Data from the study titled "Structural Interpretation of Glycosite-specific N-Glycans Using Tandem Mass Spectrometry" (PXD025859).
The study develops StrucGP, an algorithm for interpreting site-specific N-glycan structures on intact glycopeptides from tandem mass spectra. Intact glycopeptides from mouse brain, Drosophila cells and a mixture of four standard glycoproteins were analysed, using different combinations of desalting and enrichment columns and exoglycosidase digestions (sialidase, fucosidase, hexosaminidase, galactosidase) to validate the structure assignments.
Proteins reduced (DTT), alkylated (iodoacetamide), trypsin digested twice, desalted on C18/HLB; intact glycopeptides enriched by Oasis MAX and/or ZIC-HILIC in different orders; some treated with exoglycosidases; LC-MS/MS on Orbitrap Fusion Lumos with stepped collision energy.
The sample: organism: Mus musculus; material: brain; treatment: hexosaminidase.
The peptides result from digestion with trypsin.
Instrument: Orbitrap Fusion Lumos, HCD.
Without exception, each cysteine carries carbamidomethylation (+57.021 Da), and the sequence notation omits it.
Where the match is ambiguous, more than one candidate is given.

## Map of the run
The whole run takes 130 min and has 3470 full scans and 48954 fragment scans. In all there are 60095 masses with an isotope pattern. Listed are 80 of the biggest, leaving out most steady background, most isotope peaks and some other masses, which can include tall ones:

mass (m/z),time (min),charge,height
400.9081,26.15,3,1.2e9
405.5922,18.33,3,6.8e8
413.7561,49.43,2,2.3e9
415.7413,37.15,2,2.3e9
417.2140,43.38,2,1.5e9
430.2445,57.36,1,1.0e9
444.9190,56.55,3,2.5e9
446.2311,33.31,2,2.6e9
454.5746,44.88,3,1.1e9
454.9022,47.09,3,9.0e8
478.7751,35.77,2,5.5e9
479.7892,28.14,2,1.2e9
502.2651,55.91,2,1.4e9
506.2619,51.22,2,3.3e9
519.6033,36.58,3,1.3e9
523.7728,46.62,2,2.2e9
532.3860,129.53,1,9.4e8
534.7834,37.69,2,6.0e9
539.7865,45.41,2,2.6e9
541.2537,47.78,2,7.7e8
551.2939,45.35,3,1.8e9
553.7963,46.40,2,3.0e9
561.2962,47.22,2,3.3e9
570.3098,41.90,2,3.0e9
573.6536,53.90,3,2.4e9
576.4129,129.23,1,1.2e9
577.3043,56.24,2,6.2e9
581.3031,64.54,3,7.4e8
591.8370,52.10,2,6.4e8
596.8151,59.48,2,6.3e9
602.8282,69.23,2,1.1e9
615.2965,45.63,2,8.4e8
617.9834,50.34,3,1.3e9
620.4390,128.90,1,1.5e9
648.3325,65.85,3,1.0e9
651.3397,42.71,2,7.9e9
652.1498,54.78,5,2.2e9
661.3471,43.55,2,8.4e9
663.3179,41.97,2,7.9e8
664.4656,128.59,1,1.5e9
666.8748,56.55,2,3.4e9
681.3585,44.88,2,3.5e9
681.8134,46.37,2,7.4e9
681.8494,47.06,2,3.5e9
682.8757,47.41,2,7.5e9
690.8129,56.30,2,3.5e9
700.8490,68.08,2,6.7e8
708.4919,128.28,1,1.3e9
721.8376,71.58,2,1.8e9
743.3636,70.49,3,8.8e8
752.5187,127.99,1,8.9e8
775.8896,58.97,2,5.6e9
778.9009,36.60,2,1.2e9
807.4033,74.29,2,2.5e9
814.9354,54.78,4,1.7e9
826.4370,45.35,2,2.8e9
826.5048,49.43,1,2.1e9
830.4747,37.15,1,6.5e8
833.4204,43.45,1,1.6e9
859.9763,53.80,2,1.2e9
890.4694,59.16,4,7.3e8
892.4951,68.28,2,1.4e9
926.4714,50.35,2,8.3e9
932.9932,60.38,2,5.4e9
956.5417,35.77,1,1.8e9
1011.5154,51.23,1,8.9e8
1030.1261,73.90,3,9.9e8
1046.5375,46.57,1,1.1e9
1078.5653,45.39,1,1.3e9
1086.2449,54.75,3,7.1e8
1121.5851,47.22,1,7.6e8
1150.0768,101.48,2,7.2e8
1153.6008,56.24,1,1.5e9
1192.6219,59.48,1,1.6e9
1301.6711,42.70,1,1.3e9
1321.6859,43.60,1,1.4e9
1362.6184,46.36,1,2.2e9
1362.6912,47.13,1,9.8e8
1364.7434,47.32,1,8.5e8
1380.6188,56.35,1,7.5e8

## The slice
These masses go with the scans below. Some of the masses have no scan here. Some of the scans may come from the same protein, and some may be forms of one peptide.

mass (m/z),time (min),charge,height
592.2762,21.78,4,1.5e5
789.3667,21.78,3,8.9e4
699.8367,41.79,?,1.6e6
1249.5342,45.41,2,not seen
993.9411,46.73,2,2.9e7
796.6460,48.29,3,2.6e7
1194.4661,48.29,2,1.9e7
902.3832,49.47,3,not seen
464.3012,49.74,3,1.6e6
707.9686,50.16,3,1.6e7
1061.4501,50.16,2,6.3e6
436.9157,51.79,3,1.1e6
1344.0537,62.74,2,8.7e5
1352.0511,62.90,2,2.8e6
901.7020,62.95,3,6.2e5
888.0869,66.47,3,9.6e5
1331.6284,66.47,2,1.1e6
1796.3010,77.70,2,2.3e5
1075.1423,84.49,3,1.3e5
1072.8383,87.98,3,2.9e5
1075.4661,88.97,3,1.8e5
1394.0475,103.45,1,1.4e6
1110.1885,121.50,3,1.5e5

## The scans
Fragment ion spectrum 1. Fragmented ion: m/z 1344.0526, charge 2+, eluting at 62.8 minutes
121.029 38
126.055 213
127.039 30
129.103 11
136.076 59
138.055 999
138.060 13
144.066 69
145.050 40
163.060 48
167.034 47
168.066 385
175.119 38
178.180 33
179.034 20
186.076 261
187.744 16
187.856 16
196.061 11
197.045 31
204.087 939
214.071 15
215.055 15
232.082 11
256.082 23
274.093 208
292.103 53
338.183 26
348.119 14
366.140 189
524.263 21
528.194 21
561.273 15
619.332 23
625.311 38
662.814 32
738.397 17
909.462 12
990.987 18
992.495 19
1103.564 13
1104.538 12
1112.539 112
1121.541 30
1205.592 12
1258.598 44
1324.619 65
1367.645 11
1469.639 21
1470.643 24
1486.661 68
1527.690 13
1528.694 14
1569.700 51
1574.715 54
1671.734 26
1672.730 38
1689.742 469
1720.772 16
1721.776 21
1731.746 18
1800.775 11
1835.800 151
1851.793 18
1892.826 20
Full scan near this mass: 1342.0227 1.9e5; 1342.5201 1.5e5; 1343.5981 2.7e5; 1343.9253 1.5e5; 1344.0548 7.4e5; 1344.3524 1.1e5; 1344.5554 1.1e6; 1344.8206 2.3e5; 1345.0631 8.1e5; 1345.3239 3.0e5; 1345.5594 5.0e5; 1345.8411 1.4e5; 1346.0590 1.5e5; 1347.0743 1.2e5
Matched peaks:
136.08,imm(Y)
138.06,oxonium HexNAc fragment
144.07,oxonium HexNAc fragment
168.07,oxonium HexNAc-2H2O
175.12,y1
186.08,oxonium HexNAc-H2O
204.09,oxonium HexNAc
338.18,y2
348.12,b3-H2O
366.14,oxonium HexHexNAc
524.26,y3
528.19,oxonium Hex2HexNAc
561.27,y9^2
625.31,y4
738.40,y5
909.46,y7
1121.54,y9
1486.66,Y0
1689.74,Y1
1835.80,Y1+Fuc
1892.83,Y2
Likeliest peptide: DSYPDGNITWYR plus an N-glycan near 1200 Da; its composition is open 90%
From: CD166 antigen (Alcam, Q61490)

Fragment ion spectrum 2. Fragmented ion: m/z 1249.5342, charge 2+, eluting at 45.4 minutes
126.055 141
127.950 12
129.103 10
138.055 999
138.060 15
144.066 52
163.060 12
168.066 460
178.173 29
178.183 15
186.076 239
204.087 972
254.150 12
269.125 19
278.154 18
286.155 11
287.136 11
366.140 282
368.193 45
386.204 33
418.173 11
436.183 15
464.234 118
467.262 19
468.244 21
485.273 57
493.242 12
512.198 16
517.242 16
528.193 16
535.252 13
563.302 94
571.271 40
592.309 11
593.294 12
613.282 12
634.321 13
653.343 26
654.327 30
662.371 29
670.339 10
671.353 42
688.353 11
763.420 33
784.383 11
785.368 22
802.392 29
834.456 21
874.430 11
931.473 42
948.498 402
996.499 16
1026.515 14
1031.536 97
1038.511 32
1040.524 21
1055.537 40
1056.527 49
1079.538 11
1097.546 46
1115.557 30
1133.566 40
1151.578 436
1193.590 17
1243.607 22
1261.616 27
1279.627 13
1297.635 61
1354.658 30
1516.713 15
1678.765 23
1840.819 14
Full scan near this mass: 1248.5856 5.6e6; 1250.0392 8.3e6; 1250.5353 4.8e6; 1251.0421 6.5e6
Matched peaks:
129.10,y1-H2O
138.06,oxonium HexNAc fragment
144.07,oxonium HexNAc fragment
168.07,oxonium HexNAc-2H2O
186.08,oxonium HexNAc-H2O
204.09,oxonium HexNAc
269.13,b3-H2O
278.15,y2
286.16,internal VW
287.14,b3
366.14,oxonium HexHexNAc
368.19,b4-H2O
386.20,b4
464.23,y3
467.26,b5-H2O
468.24,b5-NH3
485.27,b5
512.20,oxonium HexHexNAcFuc
528.19,oxonium Hex2HexNAc
563.30,y4
653.34,b6-H2O
654.33,b6-NH3
662.37,y5
671.35,b6
763.42,y6
784.38,b7-H2O
785.37,b7-NH3
802.39,b7
834.46,y7
948.50,Y0
1151.58,Y1
1297.64,Y1+Fuc
1354.66,Y2
1516.71,Y3
1678.77,Y4
1840.82,Y5
Likeliest peptide: NATVVWMK with an N-glycan of about 1550 Da, composition not settled 90%
From: CD166 antigen (Alcam, Q61490)

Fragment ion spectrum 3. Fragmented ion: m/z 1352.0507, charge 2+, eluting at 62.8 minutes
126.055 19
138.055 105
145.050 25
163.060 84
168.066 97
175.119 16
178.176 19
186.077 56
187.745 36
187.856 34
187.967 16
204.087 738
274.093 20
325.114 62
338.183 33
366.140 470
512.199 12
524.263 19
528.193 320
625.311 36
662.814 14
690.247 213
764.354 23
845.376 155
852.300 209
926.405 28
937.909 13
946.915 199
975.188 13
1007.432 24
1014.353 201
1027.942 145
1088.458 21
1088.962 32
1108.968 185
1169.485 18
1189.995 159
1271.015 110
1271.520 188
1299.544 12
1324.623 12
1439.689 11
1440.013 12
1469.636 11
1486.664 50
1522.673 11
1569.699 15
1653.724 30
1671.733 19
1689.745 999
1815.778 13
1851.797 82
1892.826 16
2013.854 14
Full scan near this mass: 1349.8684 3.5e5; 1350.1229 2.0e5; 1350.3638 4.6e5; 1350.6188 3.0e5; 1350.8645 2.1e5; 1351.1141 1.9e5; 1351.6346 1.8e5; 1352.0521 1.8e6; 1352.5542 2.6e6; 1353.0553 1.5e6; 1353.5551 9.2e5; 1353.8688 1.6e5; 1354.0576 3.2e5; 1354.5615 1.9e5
Matched peaks:
138.06,oxonium HexNAc fragment
168.07,oxonium HexNAc-2H2O
175.12,y1
186.08,oxonium HexNAc-H2O
204.09,oxonium HexNAc
338.18,y2
366.14,oxonium HexHexNAc
524.26,y3
528.19,oxonium Hex2HexNAc
625.31,y4
845.38,Y1^2
946.92,Y2^2
1027.94,Y3^2
1108.97,Y4^2
1190.00,Y5^2
1486.66,Y0
1689.75,Y1
1892.83,Y2
Likeliest peptide: DSYPDGNITWYR with an N-glycan of about 1216 Da, composition not settled 90%
From: CD166 antigen (Alcam, Q61490)

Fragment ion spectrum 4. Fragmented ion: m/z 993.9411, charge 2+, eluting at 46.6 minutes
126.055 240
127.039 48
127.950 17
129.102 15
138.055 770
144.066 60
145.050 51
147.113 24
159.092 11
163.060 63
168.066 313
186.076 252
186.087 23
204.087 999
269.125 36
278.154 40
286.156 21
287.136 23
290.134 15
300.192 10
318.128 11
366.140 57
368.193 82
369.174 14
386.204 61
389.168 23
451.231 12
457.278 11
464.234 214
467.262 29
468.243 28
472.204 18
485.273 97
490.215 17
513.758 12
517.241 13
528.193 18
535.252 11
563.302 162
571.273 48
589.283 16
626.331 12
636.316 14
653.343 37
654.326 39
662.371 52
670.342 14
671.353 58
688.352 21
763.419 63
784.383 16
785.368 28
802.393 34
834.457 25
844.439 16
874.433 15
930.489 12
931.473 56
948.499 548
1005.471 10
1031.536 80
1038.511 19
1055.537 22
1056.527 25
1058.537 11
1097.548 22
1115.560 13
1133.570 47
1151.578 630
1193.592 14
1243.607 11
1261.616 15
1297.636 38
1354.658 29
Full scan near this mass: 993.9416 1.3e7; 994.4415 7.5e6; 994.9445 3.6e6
Matched peaks:
129.10,y1-H2O
138.06,oxonium HexNAc fragment
144.07,oxonium HexNAc fragment
147.11,y1
159.09,imm(W)
168.07,oxonium HexNAc-2H2O
186.08,oxonium HexNAc-H2O
186.09,b2
204.09,oxonium HexNAc
269.13,b3-H2O
278.15,y2
286.16,internal VW
287.14,b3
290.13,internal WM-CO
300.19,internal TVV
318.13,internal WM
366.14,oxonium HexHexNAc
368.19,b4-H2O
369.17,b4-NH3
386.20,b4
457.28,a5
464.23,y3
467.26,b5-H2O
468.24,b5-NH3
485.27,b5
528.19,oxonium Hex2HexNAc
563.30,y4
653.34,b6-H2O
654.33,b6-NH3
662.37,y5
671.35,b6
763.42,y6
784.38,b7-H2O
785.37,b7-NH3
802.39,b7
834.46,y7
948.50,Y0
1151.58,Y1
1297.64,Y1+Fuc
1354.66,Y2
Likeliest peptide: N[Glycan:HexNAc2Hex3Fuc1]ATVVWMK 90%
From: CD166 antigen (Alcam, Q61490)

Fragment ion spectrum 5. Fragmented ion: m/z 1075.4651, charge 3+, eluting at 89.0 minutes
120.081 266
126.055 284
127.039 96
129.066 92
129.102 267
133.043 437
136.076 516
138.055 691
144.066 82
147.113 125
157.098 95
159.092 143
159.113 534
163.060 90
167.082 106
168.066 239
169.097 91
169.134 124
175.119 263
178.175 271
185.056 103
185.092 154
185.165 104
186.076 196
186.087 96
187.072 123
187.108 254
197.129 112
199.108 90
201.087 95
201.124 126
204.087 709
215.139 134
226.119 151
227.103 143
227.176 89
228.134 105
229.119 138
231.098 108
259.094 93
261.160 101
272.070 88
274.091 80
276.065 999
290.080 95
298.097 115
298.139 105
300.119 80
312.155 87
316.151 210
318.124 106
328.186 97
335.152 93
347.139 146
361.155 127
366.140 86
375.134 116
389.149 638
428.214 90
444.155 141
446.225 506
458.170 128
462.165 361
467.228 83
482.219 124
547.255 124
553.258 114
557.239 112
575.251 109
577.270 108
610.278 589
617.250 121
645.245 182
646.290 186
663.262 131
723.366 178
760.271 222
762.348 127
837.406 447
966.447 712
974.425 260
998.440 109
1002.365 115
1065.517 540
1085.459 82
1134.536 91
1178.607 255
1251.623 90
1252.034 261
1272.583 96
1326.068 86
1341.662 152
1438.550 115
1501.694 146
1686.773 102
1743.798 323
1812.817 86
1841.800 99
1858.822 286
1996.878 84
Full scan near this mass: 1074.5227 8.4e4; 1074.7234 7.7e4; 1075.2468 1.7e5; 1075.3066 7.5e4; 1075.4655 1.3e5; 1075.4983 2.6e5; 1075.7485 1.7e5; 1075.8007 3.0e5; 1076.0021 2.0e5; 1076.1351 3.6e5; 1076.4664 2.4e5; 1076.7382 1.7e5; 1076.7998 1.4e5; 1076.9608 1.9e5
Matched peaks:
120.08,imm(F)
133.04,imm(C(cam))
136.08,imm(Y)
159.11,a2
169.10,b2-H2O
175.12,y1
187.11,b2
318.12,y2-NH3
335.15,y2
347.14,b3
375.13,internal VCD
389.15,internal CDL
444.16,b4-H2O
462.17,b4
482.22,y3
547.26,a5
553.26,y4
557.24,b5-H2O
575.25,b5
610.28,y5
645.25,internal PSYCH
723.37,y6
760.27,internal PSYCHN[Deamidated]
837.41,y7
966.45,y8
998.44,y17^2
1065.52,y9
1178.61,y10
1252.03,y21^2
1341.66,y11
1501.69,y12
1686.77,y14
1743.80,y15
1841.80,y16-NH3
1858.82,y16
Likeliest peptide: SVCDLFPSYCHN[Deamidated]GGQCYLVENIGAFCR 98%
From: Chondroitin sulfate proteoglycan 5 (Cspg5, Q71M36)

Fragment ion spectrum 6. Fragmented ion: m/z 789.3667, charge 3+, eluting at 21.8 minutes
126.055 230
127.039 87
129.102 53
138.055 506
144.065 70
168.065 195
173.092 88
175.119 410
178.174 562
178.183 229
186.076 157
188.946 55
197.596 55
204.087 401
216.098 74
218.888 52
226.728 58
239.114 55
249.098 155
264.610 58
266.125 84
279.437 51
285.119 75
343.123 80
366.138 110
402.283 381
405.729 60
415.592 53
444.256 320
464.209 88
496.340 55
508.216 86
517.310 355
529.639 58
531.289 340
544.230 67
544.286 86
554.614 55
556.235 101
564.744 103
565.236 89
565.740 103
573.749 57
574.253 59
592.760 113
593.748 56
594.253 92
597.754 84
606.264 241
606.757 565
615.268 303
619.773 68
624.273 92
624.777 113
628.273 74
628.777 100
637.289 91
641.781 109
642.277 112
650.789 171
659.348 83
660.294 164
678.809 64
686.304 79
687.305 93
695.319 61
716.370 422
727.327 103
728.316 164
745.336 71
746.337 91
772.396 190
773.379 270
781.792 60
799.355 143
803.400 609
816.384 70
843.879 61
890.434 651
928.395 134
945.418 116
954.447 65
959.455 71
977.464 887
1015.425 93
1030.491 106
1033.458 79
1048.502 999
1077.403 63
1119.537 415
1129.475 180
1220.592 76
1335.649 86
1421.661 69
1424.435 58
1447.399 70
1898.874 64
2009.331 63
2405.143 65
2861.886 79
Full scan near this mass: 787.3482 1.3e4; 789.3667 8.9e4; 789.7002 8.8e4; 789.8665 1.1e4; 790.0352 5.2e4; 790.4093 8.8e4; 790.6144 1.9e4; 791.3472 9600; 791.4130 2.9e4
Matched peaks:
173.09,internal TA
175.12,y1
216.10,internal NT
249.10,b2-NH3
266.13,b2
444.26,y4
464.21,b9-H2O^2
508.22,b10-NH3^2
531.29,y5
564.74,b11-H2O^2
565.24,b11-NH3^2
565.74,b11-NH3^2 iso1
573.75,b11^2
574.25,b11^2 iso1
615.27,b12-H2O^2
624.27,b12^2
624.78,b12^2 iso1
650.79,b13-H2O^2
659.35,y6
686.30,b14-H2O^2
695.32,b14^2
716.37,y7
727.33,b7-H2O
728.32,b7-NH3
745.34,b7
799.36,b8-NH3
803.40,y8
890.43,y9
928.40,b9-NH3
945.42,b9
959.46,y10-H2O
977.46,y10
1015.43,b10-NH3
1030.49,y11-H2O
1048.50,y11
1119.54,y12
1129.48,b11-NH3
1220.59,y13
1421.66,y15
Likeliest peptide: QHEGHGVAESNTAASSSGQSPATR 99%
From: Adenomatous polyposis coli protein (Apc, Q61315)

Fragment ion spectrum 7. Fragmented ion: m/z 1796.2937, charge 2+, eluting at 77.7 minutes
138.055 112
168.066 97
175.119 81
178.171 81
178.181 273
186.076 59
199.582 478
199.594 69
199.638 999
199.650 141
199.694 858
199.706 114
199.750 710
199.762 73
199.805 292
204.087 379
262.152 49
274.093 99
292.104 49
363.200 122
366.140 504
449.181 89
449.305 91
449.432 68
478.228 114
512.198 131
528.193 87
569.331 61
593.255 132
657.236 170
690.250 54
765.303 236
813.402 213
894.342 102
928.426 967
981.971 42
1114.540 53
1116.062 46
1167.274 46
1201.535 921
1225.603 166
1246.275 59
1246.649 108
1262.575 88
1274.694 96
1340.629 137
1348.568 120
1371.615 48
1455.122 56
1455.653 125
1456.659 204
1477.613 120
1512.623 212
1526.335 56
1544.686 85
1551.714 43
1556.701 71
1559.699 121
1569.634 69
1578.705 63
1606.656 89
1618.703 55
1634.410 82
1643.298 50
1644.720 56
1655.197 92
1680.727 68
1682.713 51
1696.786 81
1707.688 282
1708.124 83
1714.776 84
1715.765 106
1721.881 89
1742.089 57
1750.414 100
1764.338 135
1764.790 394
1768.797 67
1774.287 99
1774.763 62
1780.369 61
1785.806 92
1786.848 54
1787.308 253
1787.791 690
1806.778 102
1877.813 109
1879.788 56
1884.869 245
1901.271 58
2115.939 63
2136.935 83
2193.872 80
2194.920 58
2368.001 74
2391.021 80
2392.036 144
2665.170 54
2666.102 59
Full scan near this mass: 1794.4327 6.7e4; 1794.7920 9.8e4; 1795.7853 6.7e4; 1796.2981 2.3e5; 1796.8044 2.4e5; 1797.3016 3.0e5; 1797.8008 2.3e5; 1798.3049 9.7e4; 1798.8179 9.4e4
Matched peaks:
175.12,y1
262.15,y2
363.20,y3
478.23,y4
569.33,b6
593.26,y5
765.30,y7
813.40,b8
894.34,y8
928.43,b9
1201.54,y11
1225.60,b12
1340.63,b13
1348.57,y12
1455.65,b14
1456.66,b14 iso1
1477.61,y13
1556.70,b15
1569.63,y29^2
1606.66,y14
1707.69,y15
1714.78,b17
1715.77,b17 iso1
1785.81,b18
1787.31,prec-H2O^2
1787.79,prec-NH3^2
1806.78,y16
1877.81,y17
1884.87,b19
2136.94,y20
2391.02,b23
2392.04,b23 iso1
Likeliest peptide: LGLGIDEDDPTVDDTSAAVTEEM[Oxidation]PPLEGDDDTSR 99%
From: Heat shock protein HSP 90-alpha (Hsp90aa1, P07901)

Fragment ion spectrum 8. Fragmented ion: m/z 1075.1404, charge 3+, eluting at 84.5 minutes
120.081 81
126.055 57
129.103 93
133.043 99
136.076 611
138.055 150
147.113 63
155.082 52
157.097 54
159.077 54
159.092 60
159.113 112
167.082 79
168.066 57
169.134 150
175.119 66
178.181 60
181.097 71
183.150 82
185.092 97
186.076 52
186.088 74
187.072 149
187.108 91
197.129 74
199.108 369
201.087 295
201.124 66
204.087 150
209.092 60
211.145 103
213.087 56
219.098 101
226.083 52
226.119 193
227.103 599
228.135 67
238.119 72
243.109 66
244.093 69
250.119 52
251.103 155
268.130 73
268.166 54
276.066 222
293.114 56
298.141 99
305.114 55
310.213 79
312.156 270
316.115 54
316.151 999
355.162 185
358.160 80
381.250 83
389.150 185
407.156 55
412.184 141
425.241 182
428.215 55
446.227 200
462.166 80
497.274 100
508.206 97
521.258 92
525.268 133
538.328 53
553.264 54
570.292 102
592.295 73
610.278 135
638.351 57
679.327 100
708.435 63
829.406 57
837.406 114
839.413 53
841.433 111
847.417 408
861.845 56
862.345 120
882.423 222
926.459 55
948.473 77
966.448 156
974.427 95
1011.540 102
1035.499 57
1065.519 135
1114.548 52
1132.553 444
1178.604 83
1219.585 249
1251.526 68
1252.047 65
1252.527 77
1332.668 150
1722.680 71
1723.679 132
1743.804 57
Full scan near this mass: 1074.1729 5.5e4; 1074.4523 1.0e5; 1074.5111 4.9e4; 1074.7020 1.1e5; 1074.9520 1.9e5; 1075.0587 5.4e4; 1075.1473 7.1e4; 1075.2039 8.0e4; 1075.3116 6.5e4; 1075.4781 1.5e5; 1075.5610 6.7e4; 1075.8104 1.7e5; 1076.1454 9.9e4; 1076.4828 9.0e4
Against scan 5, the neutral mass is about 0.97 Da lighter. Shared peaks include scan 5's b4, y1, y5, y7, y8, y9, y10 and y15.
Matched peaks:
120.08,imm(F)
133.04,imm(C(cam))
136.08,imm(Y)
159.11,a2
175.12,y1
187.11,b2
462.17,b4
610.28,y5
837.41,y7
966.45,y8
1065.52,y9
1178.60,y10
1743.80,y15
Likeliest peptide: SVCDLFPSYCHNGGQCYLVENIGAFCR 90%
From: Chondroitin sulfate proteoglycan 5 (Cspg5, Q71M36)

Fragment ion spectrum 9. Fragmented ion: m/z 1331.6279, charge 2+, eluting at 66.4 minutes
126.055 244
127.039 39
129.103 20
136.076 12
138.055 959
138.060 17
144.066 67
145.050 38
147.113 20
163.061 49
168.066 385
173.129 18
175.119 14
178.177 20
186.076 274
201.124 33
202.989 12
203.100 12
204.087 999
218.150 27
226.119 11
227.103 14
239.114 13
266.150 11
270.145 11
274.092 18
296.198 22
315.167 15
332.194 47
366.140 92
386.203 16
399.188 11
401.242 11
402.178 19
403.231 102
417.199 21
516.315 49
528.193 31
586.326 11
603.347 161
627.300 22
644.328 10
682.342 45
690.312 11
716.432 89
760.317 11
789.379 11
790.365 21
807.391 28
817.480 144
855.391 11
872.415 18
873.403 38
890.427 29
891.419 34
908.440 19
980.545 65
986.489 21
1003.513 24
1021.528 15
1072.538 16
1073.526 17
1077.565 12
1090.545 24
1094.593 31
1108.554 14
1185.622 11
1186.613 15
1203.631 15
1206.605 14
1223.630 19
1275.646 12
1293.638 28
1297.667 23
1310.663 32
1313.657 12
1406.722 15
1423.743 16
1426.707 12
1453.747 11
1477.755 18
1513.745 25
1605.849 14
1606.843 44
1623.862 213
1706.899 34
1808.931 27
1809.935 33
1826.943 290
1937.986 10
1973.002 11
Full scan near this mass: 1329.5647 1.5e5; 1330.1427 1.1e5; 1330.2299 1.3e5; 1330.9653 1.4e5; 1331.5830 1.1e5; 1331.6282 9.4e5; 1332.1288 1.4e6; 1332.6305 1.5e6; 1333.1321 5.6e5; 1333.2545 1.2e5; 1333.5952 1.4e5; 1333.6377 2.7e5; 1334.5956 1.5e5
Matched peaks:
129.10,y1-H2O
136.08,imm(Y)
138.06,oxonium HexNAc fragment
144.07,oxonium HexNAc fragment
147.11,y1
168.07,oxonium HexNAc-2H2O
173.13,a2
186.08,oxonium HexNAc-H2O
201.12,b2
204.09,oxonium HexNAc
218.15,y2
296.20,b3-H2O
315.17,y3-NH3
332.19,y3
366.14,oxonium HexHexNAc
386.20,y4-NH3
401.24,b4
403.23,y4
417.20,internal SLSE
516.32,y5
528.19,oxonium Hex2HexNAc
586.33,y6-NH3
603.35,y6
627.30,b6-NH3
644.33,b6
716.43,y7
789.38,b7-H2O
790.37,b7-NH3
807.39,b7
817.48,y8
890.43,b8-H2O
891.42,b8-NH3
908.44,b8
980.55,y9
1003.51,b9-H2O
1021.53,b9
1077.57,y10-NH3
1090.55,b10-H2O
1094.59,y10
1108.55,b10
1203.63,b11-H2O
1206.61,y11-NH3
1223.63,y11
1275.65,b12-NH3
1293.64,y12-NH3
1310.66,y12
1406.72,b13
1423.74,y13
1477.76,b14
1623.86,Y0
1826.94,Y1
1973.00,Y1+Fuc
Likeliest peptide: LSLSEN[Glycan:HexNAc2Hex3Fuc1]YTLSIANAK 90%
From: CD166 antigen (Alcam, Q61490)

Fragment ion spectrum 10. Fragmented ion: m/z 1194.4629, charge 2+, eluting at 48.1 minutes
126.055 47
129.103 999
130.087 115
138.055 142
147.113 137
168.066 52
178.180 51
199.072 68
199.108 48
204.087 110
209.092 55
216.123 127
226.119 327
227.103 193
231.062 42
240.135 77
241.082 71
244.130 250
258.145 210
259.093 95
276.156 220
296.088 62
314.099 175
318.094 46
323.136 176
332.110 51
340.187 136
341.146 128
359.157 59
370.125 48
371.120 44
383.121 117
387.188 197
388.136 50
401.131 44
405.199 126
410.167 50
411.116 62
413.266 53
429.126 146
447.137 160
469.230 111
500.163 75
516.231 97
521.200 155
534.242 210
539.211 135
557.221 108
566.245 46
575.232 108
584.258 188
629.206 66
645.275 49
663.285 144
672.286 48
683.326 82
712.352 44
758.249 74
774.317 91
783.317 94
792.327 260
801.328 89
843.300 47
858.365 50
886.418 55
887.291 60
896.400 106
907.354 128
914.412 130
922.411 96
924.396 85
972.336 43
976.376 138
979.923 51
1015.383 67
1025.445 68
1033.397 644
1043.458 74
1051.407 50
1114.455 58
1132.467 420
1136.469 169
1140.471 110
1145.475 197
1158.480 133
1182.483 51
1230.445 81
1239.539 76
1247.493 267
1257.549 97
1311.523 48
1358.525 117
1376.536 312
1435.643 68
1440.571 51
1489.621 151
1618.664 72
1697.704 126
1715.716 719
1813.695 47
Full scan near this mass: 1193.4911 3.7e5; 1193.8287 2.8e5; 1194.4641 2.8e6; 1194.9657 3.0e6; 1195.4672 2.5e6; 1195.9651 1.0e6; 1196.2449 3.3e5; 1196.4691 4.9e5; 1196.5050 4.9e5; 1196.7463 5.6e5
Matched peaks:
129.10,y1-H2O
130.09,y1-NH3
147.11,y1
199.07,b2-H2O
199.11,internal PE-CO
209.09,internal PE-H2O
227.10,internal PE
231.06,internal DD
241.08,internal EE-H2O
244.13,internal DK
258.15,y2-H2O
259.09,internal EE
276.16,y2
314.10,b3-H2O
318.09,internal SDD
332.11,b3
340.19,internal PEI
359.16,internal DDK
370.13,internal EEE-H2O
387.19,y3-H2O
388.14,internal EEE
405.20,y3
429.13,b4-H2O
447.14,b4
469.23,internal PEIE
516.23,y4-H2O
534.24,y4
557.22,b5-H2O
575.23,b5
584.26,internal PEIED
645.28,y5-H2O
663.29,y5
672.29,b6
683.33,internal PEIEDV
774.32,y6-H2O
783.32,b7-H2O
792.33,y6
801.33,b7
858.37,y15-H3PO4^2
886.42,a8
896.40,b8-H2O
907.35,y7
914.41,b8
922.41,y16-H3PO4^2
976.38,y8-H3PO4
979.92,y17-H3PO4^2
1025.45,b9-H2O
1033.40,y9-H3PO4
1043.46,b9
1132.47,y10-H3PO4
1140.47,b10-H2O
1145.48,prec-H3PO4^2
1158.48,b10
1230.45,y10
1239.54,b11-H2O
1247.49,y11-H3PO4
1257.55,b11
1376.54,y12-H3PO4
1489.62,y13-H3PO4
1618.66,y14-H3PO4
1715.72,y15-H3PO4
1813.70,y15
Likeliest peptide: ESDDKPEIEDVGS[Phospho]DEEEEEK 98%
From: Heat shock protein HSP 90-alpha (Hsp90aa1, P07901)

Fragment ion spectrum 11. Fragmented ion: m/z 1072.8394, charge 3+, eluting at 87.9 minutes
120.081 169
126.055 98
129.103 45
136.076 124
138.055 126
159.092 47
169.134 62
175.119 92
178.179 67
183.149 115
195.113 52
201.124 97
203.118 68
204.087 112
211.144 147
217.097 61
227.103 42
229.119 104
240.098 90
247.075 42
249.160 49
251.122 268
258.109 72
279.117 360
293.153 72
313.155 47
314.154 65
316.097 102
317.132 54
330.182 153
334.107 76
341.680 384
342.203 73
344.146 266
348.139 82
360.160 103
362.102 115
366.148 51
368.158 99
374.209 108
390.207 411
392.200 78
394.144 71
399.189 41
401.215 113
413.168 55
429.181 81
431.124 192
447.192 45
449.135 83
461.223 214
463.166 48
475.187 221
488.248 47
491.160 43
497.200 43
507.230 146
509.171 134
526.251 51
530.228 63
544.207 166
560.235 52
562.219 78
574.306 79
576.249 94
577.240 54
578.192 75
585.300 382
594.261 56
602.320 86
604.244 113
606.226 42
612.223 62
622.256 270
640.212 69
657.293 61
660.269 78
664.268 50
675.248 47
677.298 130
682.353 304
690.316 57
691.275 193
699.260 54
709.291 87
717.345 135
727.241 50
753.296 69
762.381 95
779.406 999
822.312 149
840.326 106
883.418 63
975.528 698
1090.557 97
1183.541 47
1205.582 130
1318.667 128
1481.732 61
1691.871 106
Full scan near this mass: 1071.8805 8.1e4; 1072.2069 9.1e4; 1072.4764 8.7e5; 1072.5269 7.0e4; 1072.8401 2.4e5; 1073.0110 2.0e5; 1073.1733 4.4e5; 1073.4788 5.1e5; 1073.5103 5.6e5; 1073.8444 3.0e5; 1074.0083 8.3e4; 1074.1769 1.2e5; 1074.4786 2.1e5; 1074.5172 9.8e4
Matched peaks:
120.08,imm(F)
136.08,imm(Y)
175.12,y1
240.10,b2-H2O
258.11,b2
293.15,y5^2
341.68,y6^2
344.15,internal LDD
368.16,b3-H2O
374.21,internal PLY
390.21,y7^2
401.22,y3
488.25,y4
497.20,b4-H2O
585.30,y5
602.32,internal PLYLD
612.22,b5-H2O
682.35,y6
699.26,b6-H2O
717.35,internal PLYLDD
762.38,y7-NH3
779.41,y7
975.53,y9
1090.56,y10
1205.58,y11
1318.67,y12
1481.73,y13
1691.87,y15
Likeliest peptide: EQQEDSSATSFSDLPLYLDDPVPPPSPER 90%
From: IQ motif and SEC7 domain-containing protein 2 (Iqsec2, Q5DU25)

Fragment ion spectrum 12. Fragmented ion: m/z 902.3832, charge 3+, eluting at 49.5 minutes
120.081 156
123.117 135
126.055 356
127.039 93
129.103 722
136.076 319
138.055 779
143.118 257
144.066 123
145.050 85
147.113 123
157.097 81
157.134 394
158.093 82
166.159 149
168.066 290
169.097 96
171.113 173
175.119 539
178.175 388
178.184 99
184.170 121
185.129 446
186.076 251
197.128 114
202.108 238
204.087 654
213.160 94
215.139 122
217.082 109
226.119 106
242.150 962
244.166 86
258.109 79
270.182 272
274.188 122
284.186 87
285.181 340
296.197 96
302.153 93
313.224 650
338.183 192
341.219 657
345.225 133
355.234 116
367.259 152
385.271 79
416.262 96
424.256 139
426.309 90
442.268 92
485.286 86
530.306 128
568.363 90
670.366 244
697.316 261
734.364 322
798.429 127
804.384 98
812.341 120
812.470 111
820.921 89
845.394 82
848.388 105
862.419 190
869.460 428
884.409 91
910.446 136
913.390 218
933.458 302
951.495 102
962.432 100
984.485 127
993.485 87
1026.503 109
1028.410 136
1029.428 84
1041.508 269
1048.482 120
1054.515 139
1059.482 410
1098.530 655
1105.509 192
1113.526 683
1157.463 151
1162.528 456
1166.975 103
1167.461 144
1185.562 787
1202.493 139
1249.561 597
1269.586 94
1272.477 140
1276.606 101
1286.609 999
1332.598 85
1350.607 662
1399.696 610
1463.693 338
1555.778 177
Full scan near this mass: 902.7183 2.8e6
Matched peaks:
136.08,imm(Y)
143.12,a2
158.09,y1-NH3
171.11,b2
175.12,y1
302.15,b3
338.18,y2
697.32,y5
812.34,y6
913.39,y7
1028.41,y8
1054.52,b11
1157.46,y9
1166.98,y20^2
1202.49,y21^2
1272.48,y10
Likeliest peptide: GLMAGGRPEGQYSEDEDTDTEEYR 99%
From: Chaperone Ric-8A (Ric8a, Q3TIR3)

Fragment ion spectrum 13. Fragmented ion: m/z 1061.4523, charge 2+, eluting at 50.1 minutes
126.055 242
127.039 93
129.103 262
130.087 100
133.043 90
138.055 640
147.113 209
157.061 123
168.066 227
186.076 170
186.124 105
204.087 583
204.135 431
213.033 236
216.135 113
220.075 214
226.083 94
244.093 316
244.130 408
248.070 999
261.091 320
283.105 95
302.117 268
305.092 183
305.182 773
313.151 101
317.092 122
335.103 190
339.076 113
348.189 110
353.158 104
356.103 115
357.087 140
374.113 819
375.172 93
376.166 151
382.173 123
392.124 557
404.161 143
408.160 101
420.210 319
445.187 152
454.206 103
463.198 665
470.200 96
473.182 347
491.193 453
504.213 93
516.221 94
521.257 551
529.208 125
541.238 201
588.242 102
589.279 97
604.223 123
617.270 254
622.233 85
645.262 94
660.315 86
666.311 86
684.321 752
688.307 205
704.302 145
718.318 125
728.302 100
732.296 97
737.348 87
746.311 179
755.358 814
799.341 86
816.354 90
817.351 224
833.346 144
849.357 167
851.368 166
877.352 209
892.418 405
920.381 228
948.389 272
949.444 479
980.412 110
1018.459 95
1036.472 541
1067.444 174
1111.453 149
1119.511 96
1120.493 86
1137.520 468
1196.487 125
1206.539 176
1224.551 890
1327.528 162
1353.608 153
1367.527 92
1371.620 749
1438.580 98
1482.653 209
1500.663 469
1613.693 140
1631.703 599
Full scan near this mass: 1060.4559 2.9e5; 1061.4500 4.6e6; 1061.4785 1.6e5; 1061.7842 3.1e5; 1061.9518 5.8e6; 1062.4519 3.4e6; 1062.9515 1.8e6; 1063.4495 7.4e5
Matched peaks:
129.10,y1-H2O
130.09,y1-NH3
133.04,imm(C(cam))
147.11,y1
186.12,y2-H2O
204.14,y2
220.08,a2
244.13,internal SGV
248.07,b2
261.09,internal ME
305.09,internal CSG
305.18,y3
317.09,b3-H2O
335.10,b3
353.16,internal SGHA
374.11,b4-H2O
375.17,internal SGVM
392.12,b4
404.16,internal CSGV
408.16,internal MEF
420.21,y4
463.20,a5
473.18,b5-H2O
491.19,b5
521.26,y5
604.22,b6-H2O
622.23,b6
666.31,y6-H2O
684.32,y6
737.35,y7-H2O
755.36,y7
816.35,y15^2
892.42,y8
949.44,y9
1018.46,y10-H2O
1036.47,y10
1119.51,y11-H2O
1120.49,y11-NH3
1137.52,y11
1206.54,y12-H2O
1224.55,y12
1353.61,y13-H2O
1367.53,b13
1371.62,y13
1438.58,b14
1482.65,y14-H2O
1500.66,y14
1613.69,y15-H2O
1631.70,y15
Likeliest peptide: SCSGVMEFSTSGHAYTDTGK 99%
From: Non-selective voltage-gated ion channel VDAC3 (Vdac3, Q5EBQ0)

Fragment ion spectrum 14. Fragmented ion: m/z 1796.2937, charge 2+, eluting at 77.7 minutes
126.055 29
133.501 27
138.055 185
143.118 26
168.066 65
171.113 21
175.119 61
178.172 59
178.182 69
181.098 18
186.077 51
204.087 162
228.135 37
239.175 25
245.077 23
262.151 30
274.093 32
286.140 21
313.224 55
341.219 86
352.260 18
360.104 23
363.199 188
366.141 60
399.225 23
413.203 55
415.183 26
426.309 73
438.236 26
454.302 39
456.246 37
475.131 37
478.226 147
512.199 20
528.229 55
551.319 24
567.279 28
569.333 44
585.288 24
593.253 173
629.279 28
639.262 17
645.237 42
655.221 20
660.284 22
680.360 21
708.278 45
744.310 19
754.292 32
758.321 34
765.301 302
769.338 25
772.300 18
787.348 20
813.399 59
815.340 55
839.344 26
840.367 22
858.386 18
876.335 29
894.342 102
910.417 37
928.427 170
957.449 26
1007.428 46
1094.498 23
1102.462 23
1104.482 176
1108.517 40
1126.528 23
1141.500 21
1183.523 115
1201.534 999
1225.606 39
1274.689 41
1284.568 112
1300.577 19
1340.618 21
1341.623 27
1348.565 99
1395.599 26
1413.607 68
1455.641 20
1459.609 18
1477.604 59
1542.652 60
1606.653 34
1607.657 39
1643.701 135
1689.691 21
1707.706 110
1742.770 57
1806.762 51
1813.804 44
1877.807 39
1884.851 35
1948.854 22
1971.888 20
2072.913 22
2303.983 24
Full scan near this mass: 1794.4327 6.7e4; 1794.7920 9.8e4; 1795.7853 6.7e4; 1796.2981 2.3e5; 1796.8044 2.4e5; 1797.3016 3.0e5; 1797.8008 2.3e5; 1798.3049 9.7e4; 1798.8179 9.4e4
Same precursor as scan 7 and at about the same time. Recurring here: scan 7's y8, y11, y12, y13, y14, y15, y16 and y17.
Matched peaks:
143.12,a2
171.11,b2
175.12,y1
228.14,internal GLG
245.08,internal DE
262.15,y2
286.14,internal GID
313.22,a4
341.22,b4
360.10,internal DED
363.20,y3
399.23,internal LGID
413.20,internal DPTV
415.18,internal GIDE
426.31,a5
454.30,b5
475.13,internal DEDD
478.23,y4
528.23,internal PTVDD
551.32,b6-H2O
569.33,b6
593.25,y5
629.28,internal PTVDDT
680.36,b7-H2O
708.28,y6
765.30,y7
813.40,b8
876.34,y8-H2O
894.34,y8
910.42,b9-H2O
928.43,b9
1007.43,y9
1104.48,y10
1108.52,b11-H2O
1126.53,b11
1183.52,y11-H2O
1201.53,y11
1225.61,b12
1284.57,y12-CH4SO
1340.62,b13
1341.62,b13 iso1
1348.57,y12
1413.61,y13-CH4SO
1455.64,b14
1459.61,y13-H2O
1477.60,y13
1542.65,y14-CH4SO
1606.65,y14
1607.66,y14 iso1
1643.70,y15-CH4SO
1689.69,y15-H2O
1707.71,y15
1742.77,y16-CH4SO
1806.76,y16
1813.80,y17-CH4SO
1877.81,y17
1884.85,y18-CH4SO
1948.85,y18
1971.89,y19-CH4SO
Likeliest peptide: LGLGIDEDDPTVDDTSAAVTEEM[Oxidation]PPLEGDDDTSR 99%
From: Heat shock protein HSP 90-alpha (Hsp90aa1, P07901)

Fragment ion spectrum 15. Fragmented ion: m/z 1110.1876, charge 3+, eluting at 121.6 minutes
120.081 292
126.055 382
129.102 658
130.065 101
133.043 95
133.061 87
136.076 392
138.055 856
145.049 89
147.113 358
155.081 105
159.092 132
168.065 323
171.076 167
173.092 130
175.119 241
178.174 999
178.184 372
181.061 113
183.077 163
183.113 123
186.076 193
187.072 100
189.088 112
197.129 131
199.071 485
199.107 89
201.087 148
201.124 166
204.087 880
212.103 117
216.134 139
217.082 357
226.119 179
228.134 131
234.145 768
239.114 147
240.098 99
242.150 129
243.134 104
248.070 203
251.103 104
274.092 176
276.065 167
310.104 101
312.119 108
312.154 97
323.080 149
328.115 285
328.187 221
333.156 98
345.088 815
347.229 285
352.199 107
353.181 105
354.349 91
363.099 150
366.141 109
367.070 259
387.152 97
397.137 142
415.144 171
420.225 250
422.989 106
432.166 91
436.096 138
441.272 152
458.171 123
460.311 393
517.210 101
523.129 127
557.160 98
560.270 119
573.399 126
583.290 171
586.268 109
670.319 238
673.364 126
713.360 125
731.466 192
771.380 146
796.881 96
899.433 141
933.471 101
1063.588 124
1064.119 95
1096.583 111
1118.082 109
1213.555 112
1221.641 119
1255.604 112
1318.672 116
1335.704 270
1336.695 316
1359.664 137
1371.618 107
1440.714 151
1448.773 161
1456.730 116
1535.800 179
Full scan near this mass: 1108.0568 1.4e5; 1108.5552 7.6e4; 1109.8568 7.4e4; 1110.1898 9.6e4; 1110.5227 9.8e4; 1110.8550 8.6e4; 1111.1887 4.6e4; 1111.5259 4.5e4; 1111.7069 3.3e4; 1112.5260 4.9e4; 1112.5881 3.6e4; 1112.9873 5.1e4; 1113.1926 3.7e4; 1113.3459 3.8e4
Matched peaks: none made
Likeliest peptide: none found
Several fragments fit a peptide of similar m/z: ESESCDCLQGFQLTHSLGGGTGSGMGTLLISK (3+), giving y1 147.11, b2 217.08, y2 234.15, y3 347.23, y4 460.31, y5 573.40, y7 731.47, y11 1063.59, y16 1448.77, y17 1535.80

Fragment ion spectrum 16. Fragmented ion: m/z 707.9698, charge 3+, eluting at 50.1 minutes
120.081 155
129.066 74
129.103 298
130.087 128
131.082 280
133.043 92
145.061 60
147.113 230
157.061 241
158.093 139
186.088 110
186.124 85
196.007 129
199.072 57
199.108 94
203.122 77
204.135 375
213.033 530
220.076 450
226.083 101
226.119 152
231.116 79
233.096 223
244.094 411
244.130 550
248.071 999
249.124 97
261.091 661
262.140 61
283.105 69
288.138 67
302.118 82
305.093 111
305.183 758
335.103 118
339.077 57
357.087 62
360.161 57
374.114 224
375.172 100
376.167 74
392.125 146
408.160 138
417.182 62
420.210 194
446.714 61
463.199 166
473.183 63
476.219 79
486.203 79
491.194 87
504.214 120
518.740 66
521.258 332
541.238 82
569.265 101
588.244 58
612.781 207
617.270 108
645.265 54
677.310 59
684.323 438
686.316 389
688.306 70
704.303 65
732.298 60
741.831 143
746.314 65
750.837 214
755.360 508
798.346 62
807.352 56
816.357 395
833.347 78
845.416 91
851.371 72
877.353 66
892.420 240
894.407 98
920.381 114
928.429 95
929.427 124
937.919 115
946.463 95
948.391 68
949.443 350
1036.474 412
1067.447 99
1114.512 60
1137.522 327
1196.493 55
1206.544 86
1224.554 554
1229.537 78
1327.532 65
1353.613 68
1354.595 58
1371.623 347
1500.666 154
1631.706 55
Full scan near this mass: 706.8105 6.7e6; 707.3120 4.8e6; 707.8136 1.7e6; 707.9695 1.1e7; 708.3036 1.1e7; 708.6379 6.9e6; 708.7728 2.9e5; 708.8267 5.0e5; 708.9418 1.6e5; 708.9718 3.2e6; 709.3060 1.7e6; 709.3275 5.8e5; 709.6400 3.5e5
The same neutral mass as scan 13, in a different charge state and at about the same time. Shared peaks include that scan's y9, y10, y11, y12, y13, y14, y15 and y15^2.
Matched peaks:
120.08,imm(F)
129.10,y1-H2O
130.09,y1-NH3
133.04,imm(C(cam))
145.06,internal SG
147.11,y1
186.12,y2-H2O
203.12,internal VM-CO
204.14,y2
220.08,a2
226.12,internal SGV-H2O
231.12,internal VM
233.10,internal ME-CO
244.13,internal SGV
248.07,b2
261.09,internal ME
288.14,internal GVM
305.09,internal CSG
305.18,y3
335.10,b3
360.16,internal VME
374.11,b4-H2O
375.17,internal SGVM
392.13,b4
408.16,internal MEF
417.18,internal GVME
420.21,y4
446.71,y8^2
463.20,a5
473.18,b5-H2O
491.19,b5
518.74,y10^2
521.26,y5
569.27,y11^2
612.78,y12^2
677.31,y13-H2O^2
684.32,y6
686.32,y13^2
741.83,y14-H2O^2
750.84,y14^2
755.36,y7
807.35,y15-H2O^2
816.36,y15^2
892.42,y8
894.41,y17^2
937.92,y18^2
949.44,y9
1036.47,y10
1137.52,y11
1206.54,y12-H2O
1224.55,y12
1353.61,y13-H2O
1354.60,y13-NH3
1371.62,y13
1500.67,y14
1631.71,y15
Likeliest peptide: SCSGVMEFSTSGHAYTDTGK 99%
From: Non-selective voltage-gated ion channel VDAC3 (Vdac3, Q5EBQ0)

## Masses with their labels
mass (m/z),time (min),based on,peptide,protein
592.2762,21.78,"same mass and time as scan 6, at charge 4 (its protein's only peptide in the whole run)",QHEGHGVAESNTAASSSGQSPATR,Apc (rests on one peptide)
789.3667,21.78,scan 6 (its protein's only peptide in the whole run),QHEGHGVAESNTAASSSGQSPATR,Apc (rests on one peptide)
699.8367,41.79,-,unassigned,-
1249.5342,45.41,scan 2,NATVVWMK carrying about 1550 Da of N-glycan of unsettled composition,Alcam
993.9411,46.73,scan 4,N[Glycan:HexNAc2Hex3Fuc1]ATVVWMK,Alcam
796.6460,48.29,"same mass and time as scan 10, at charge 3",ESDDKPEIEDVGS[Phospho]DEEEEEK,Hsp90aa1
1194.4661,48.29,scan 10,ESDDKPEIEDVGS[Phospho]DEEEEEK,Hsp90aa1
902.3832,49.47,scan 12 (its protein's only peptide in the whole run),GLMAGGRPEGQYSEDEDTDTEEYR,Ric8a (rests on one peptide)
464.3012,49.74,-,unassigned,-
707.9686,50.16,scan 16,SCSGVMEFSTSGHAYTDTGK,Vdac3
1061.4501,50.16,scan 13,SCSGVMEFSTSGHAYTDTGK,Vdac3
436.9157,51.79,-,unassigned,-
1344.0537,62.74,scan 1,"DSYPDGNITWYR with an N-glycan of about 1200 Da, composition not settled",Alcam
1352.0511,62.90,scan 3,"DSYPDGNITWYR, glycosylated (about 1216 Da of glycan, composition uncertain)",Alcam
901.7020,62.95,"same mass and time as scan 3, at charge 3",DSYPDGNITWYR carrying about 1216 Da of N-glycan of unsettled composition,Alcam
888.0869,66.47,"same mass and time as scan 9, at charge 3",LSLSEN[Glycan:HexNAc2Hex3Fuc1]YTLSIANAK,Alcam
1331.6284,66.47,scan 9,LSLSEN[Glycan:HexNAc2Hex3Fuc1]YTLSIANAK,Alcam
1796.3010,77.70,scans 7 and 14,LGLGIDEDDPTVDDTSAAVTEEM[Oxidation]PPLEGDDDTSR,Hsp90aa1
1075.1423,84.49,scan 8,SVCDLFPSYCHNGGQCYLVENIGAFCR,Cspg5
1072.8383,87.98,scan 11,EQQEDSSATSFSDLPLYLDDPVPPPSPER,Iqsec2
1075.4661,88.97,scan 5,SVCDLFPSYCHN[Deamidated]GGQCYLVENIGAFCR,Cspg5
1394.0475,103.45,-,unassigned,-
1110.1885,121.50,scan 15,unassigned,-

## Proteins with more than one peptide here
- Scans 1, 2, 3, 4 and 9: 3 peptides of CD166 antigen (Alcam, Q61490). These scans cover residues 90-104, 161-172 and 361-368 of its 583 residues.
- Scans 7, 10 and 14: 2 peptides of Heat shock protein HSP 90-alpha (Hsp90aa1, P07901). These scans cover residues 251-270 and 695-728 of its 733 residues.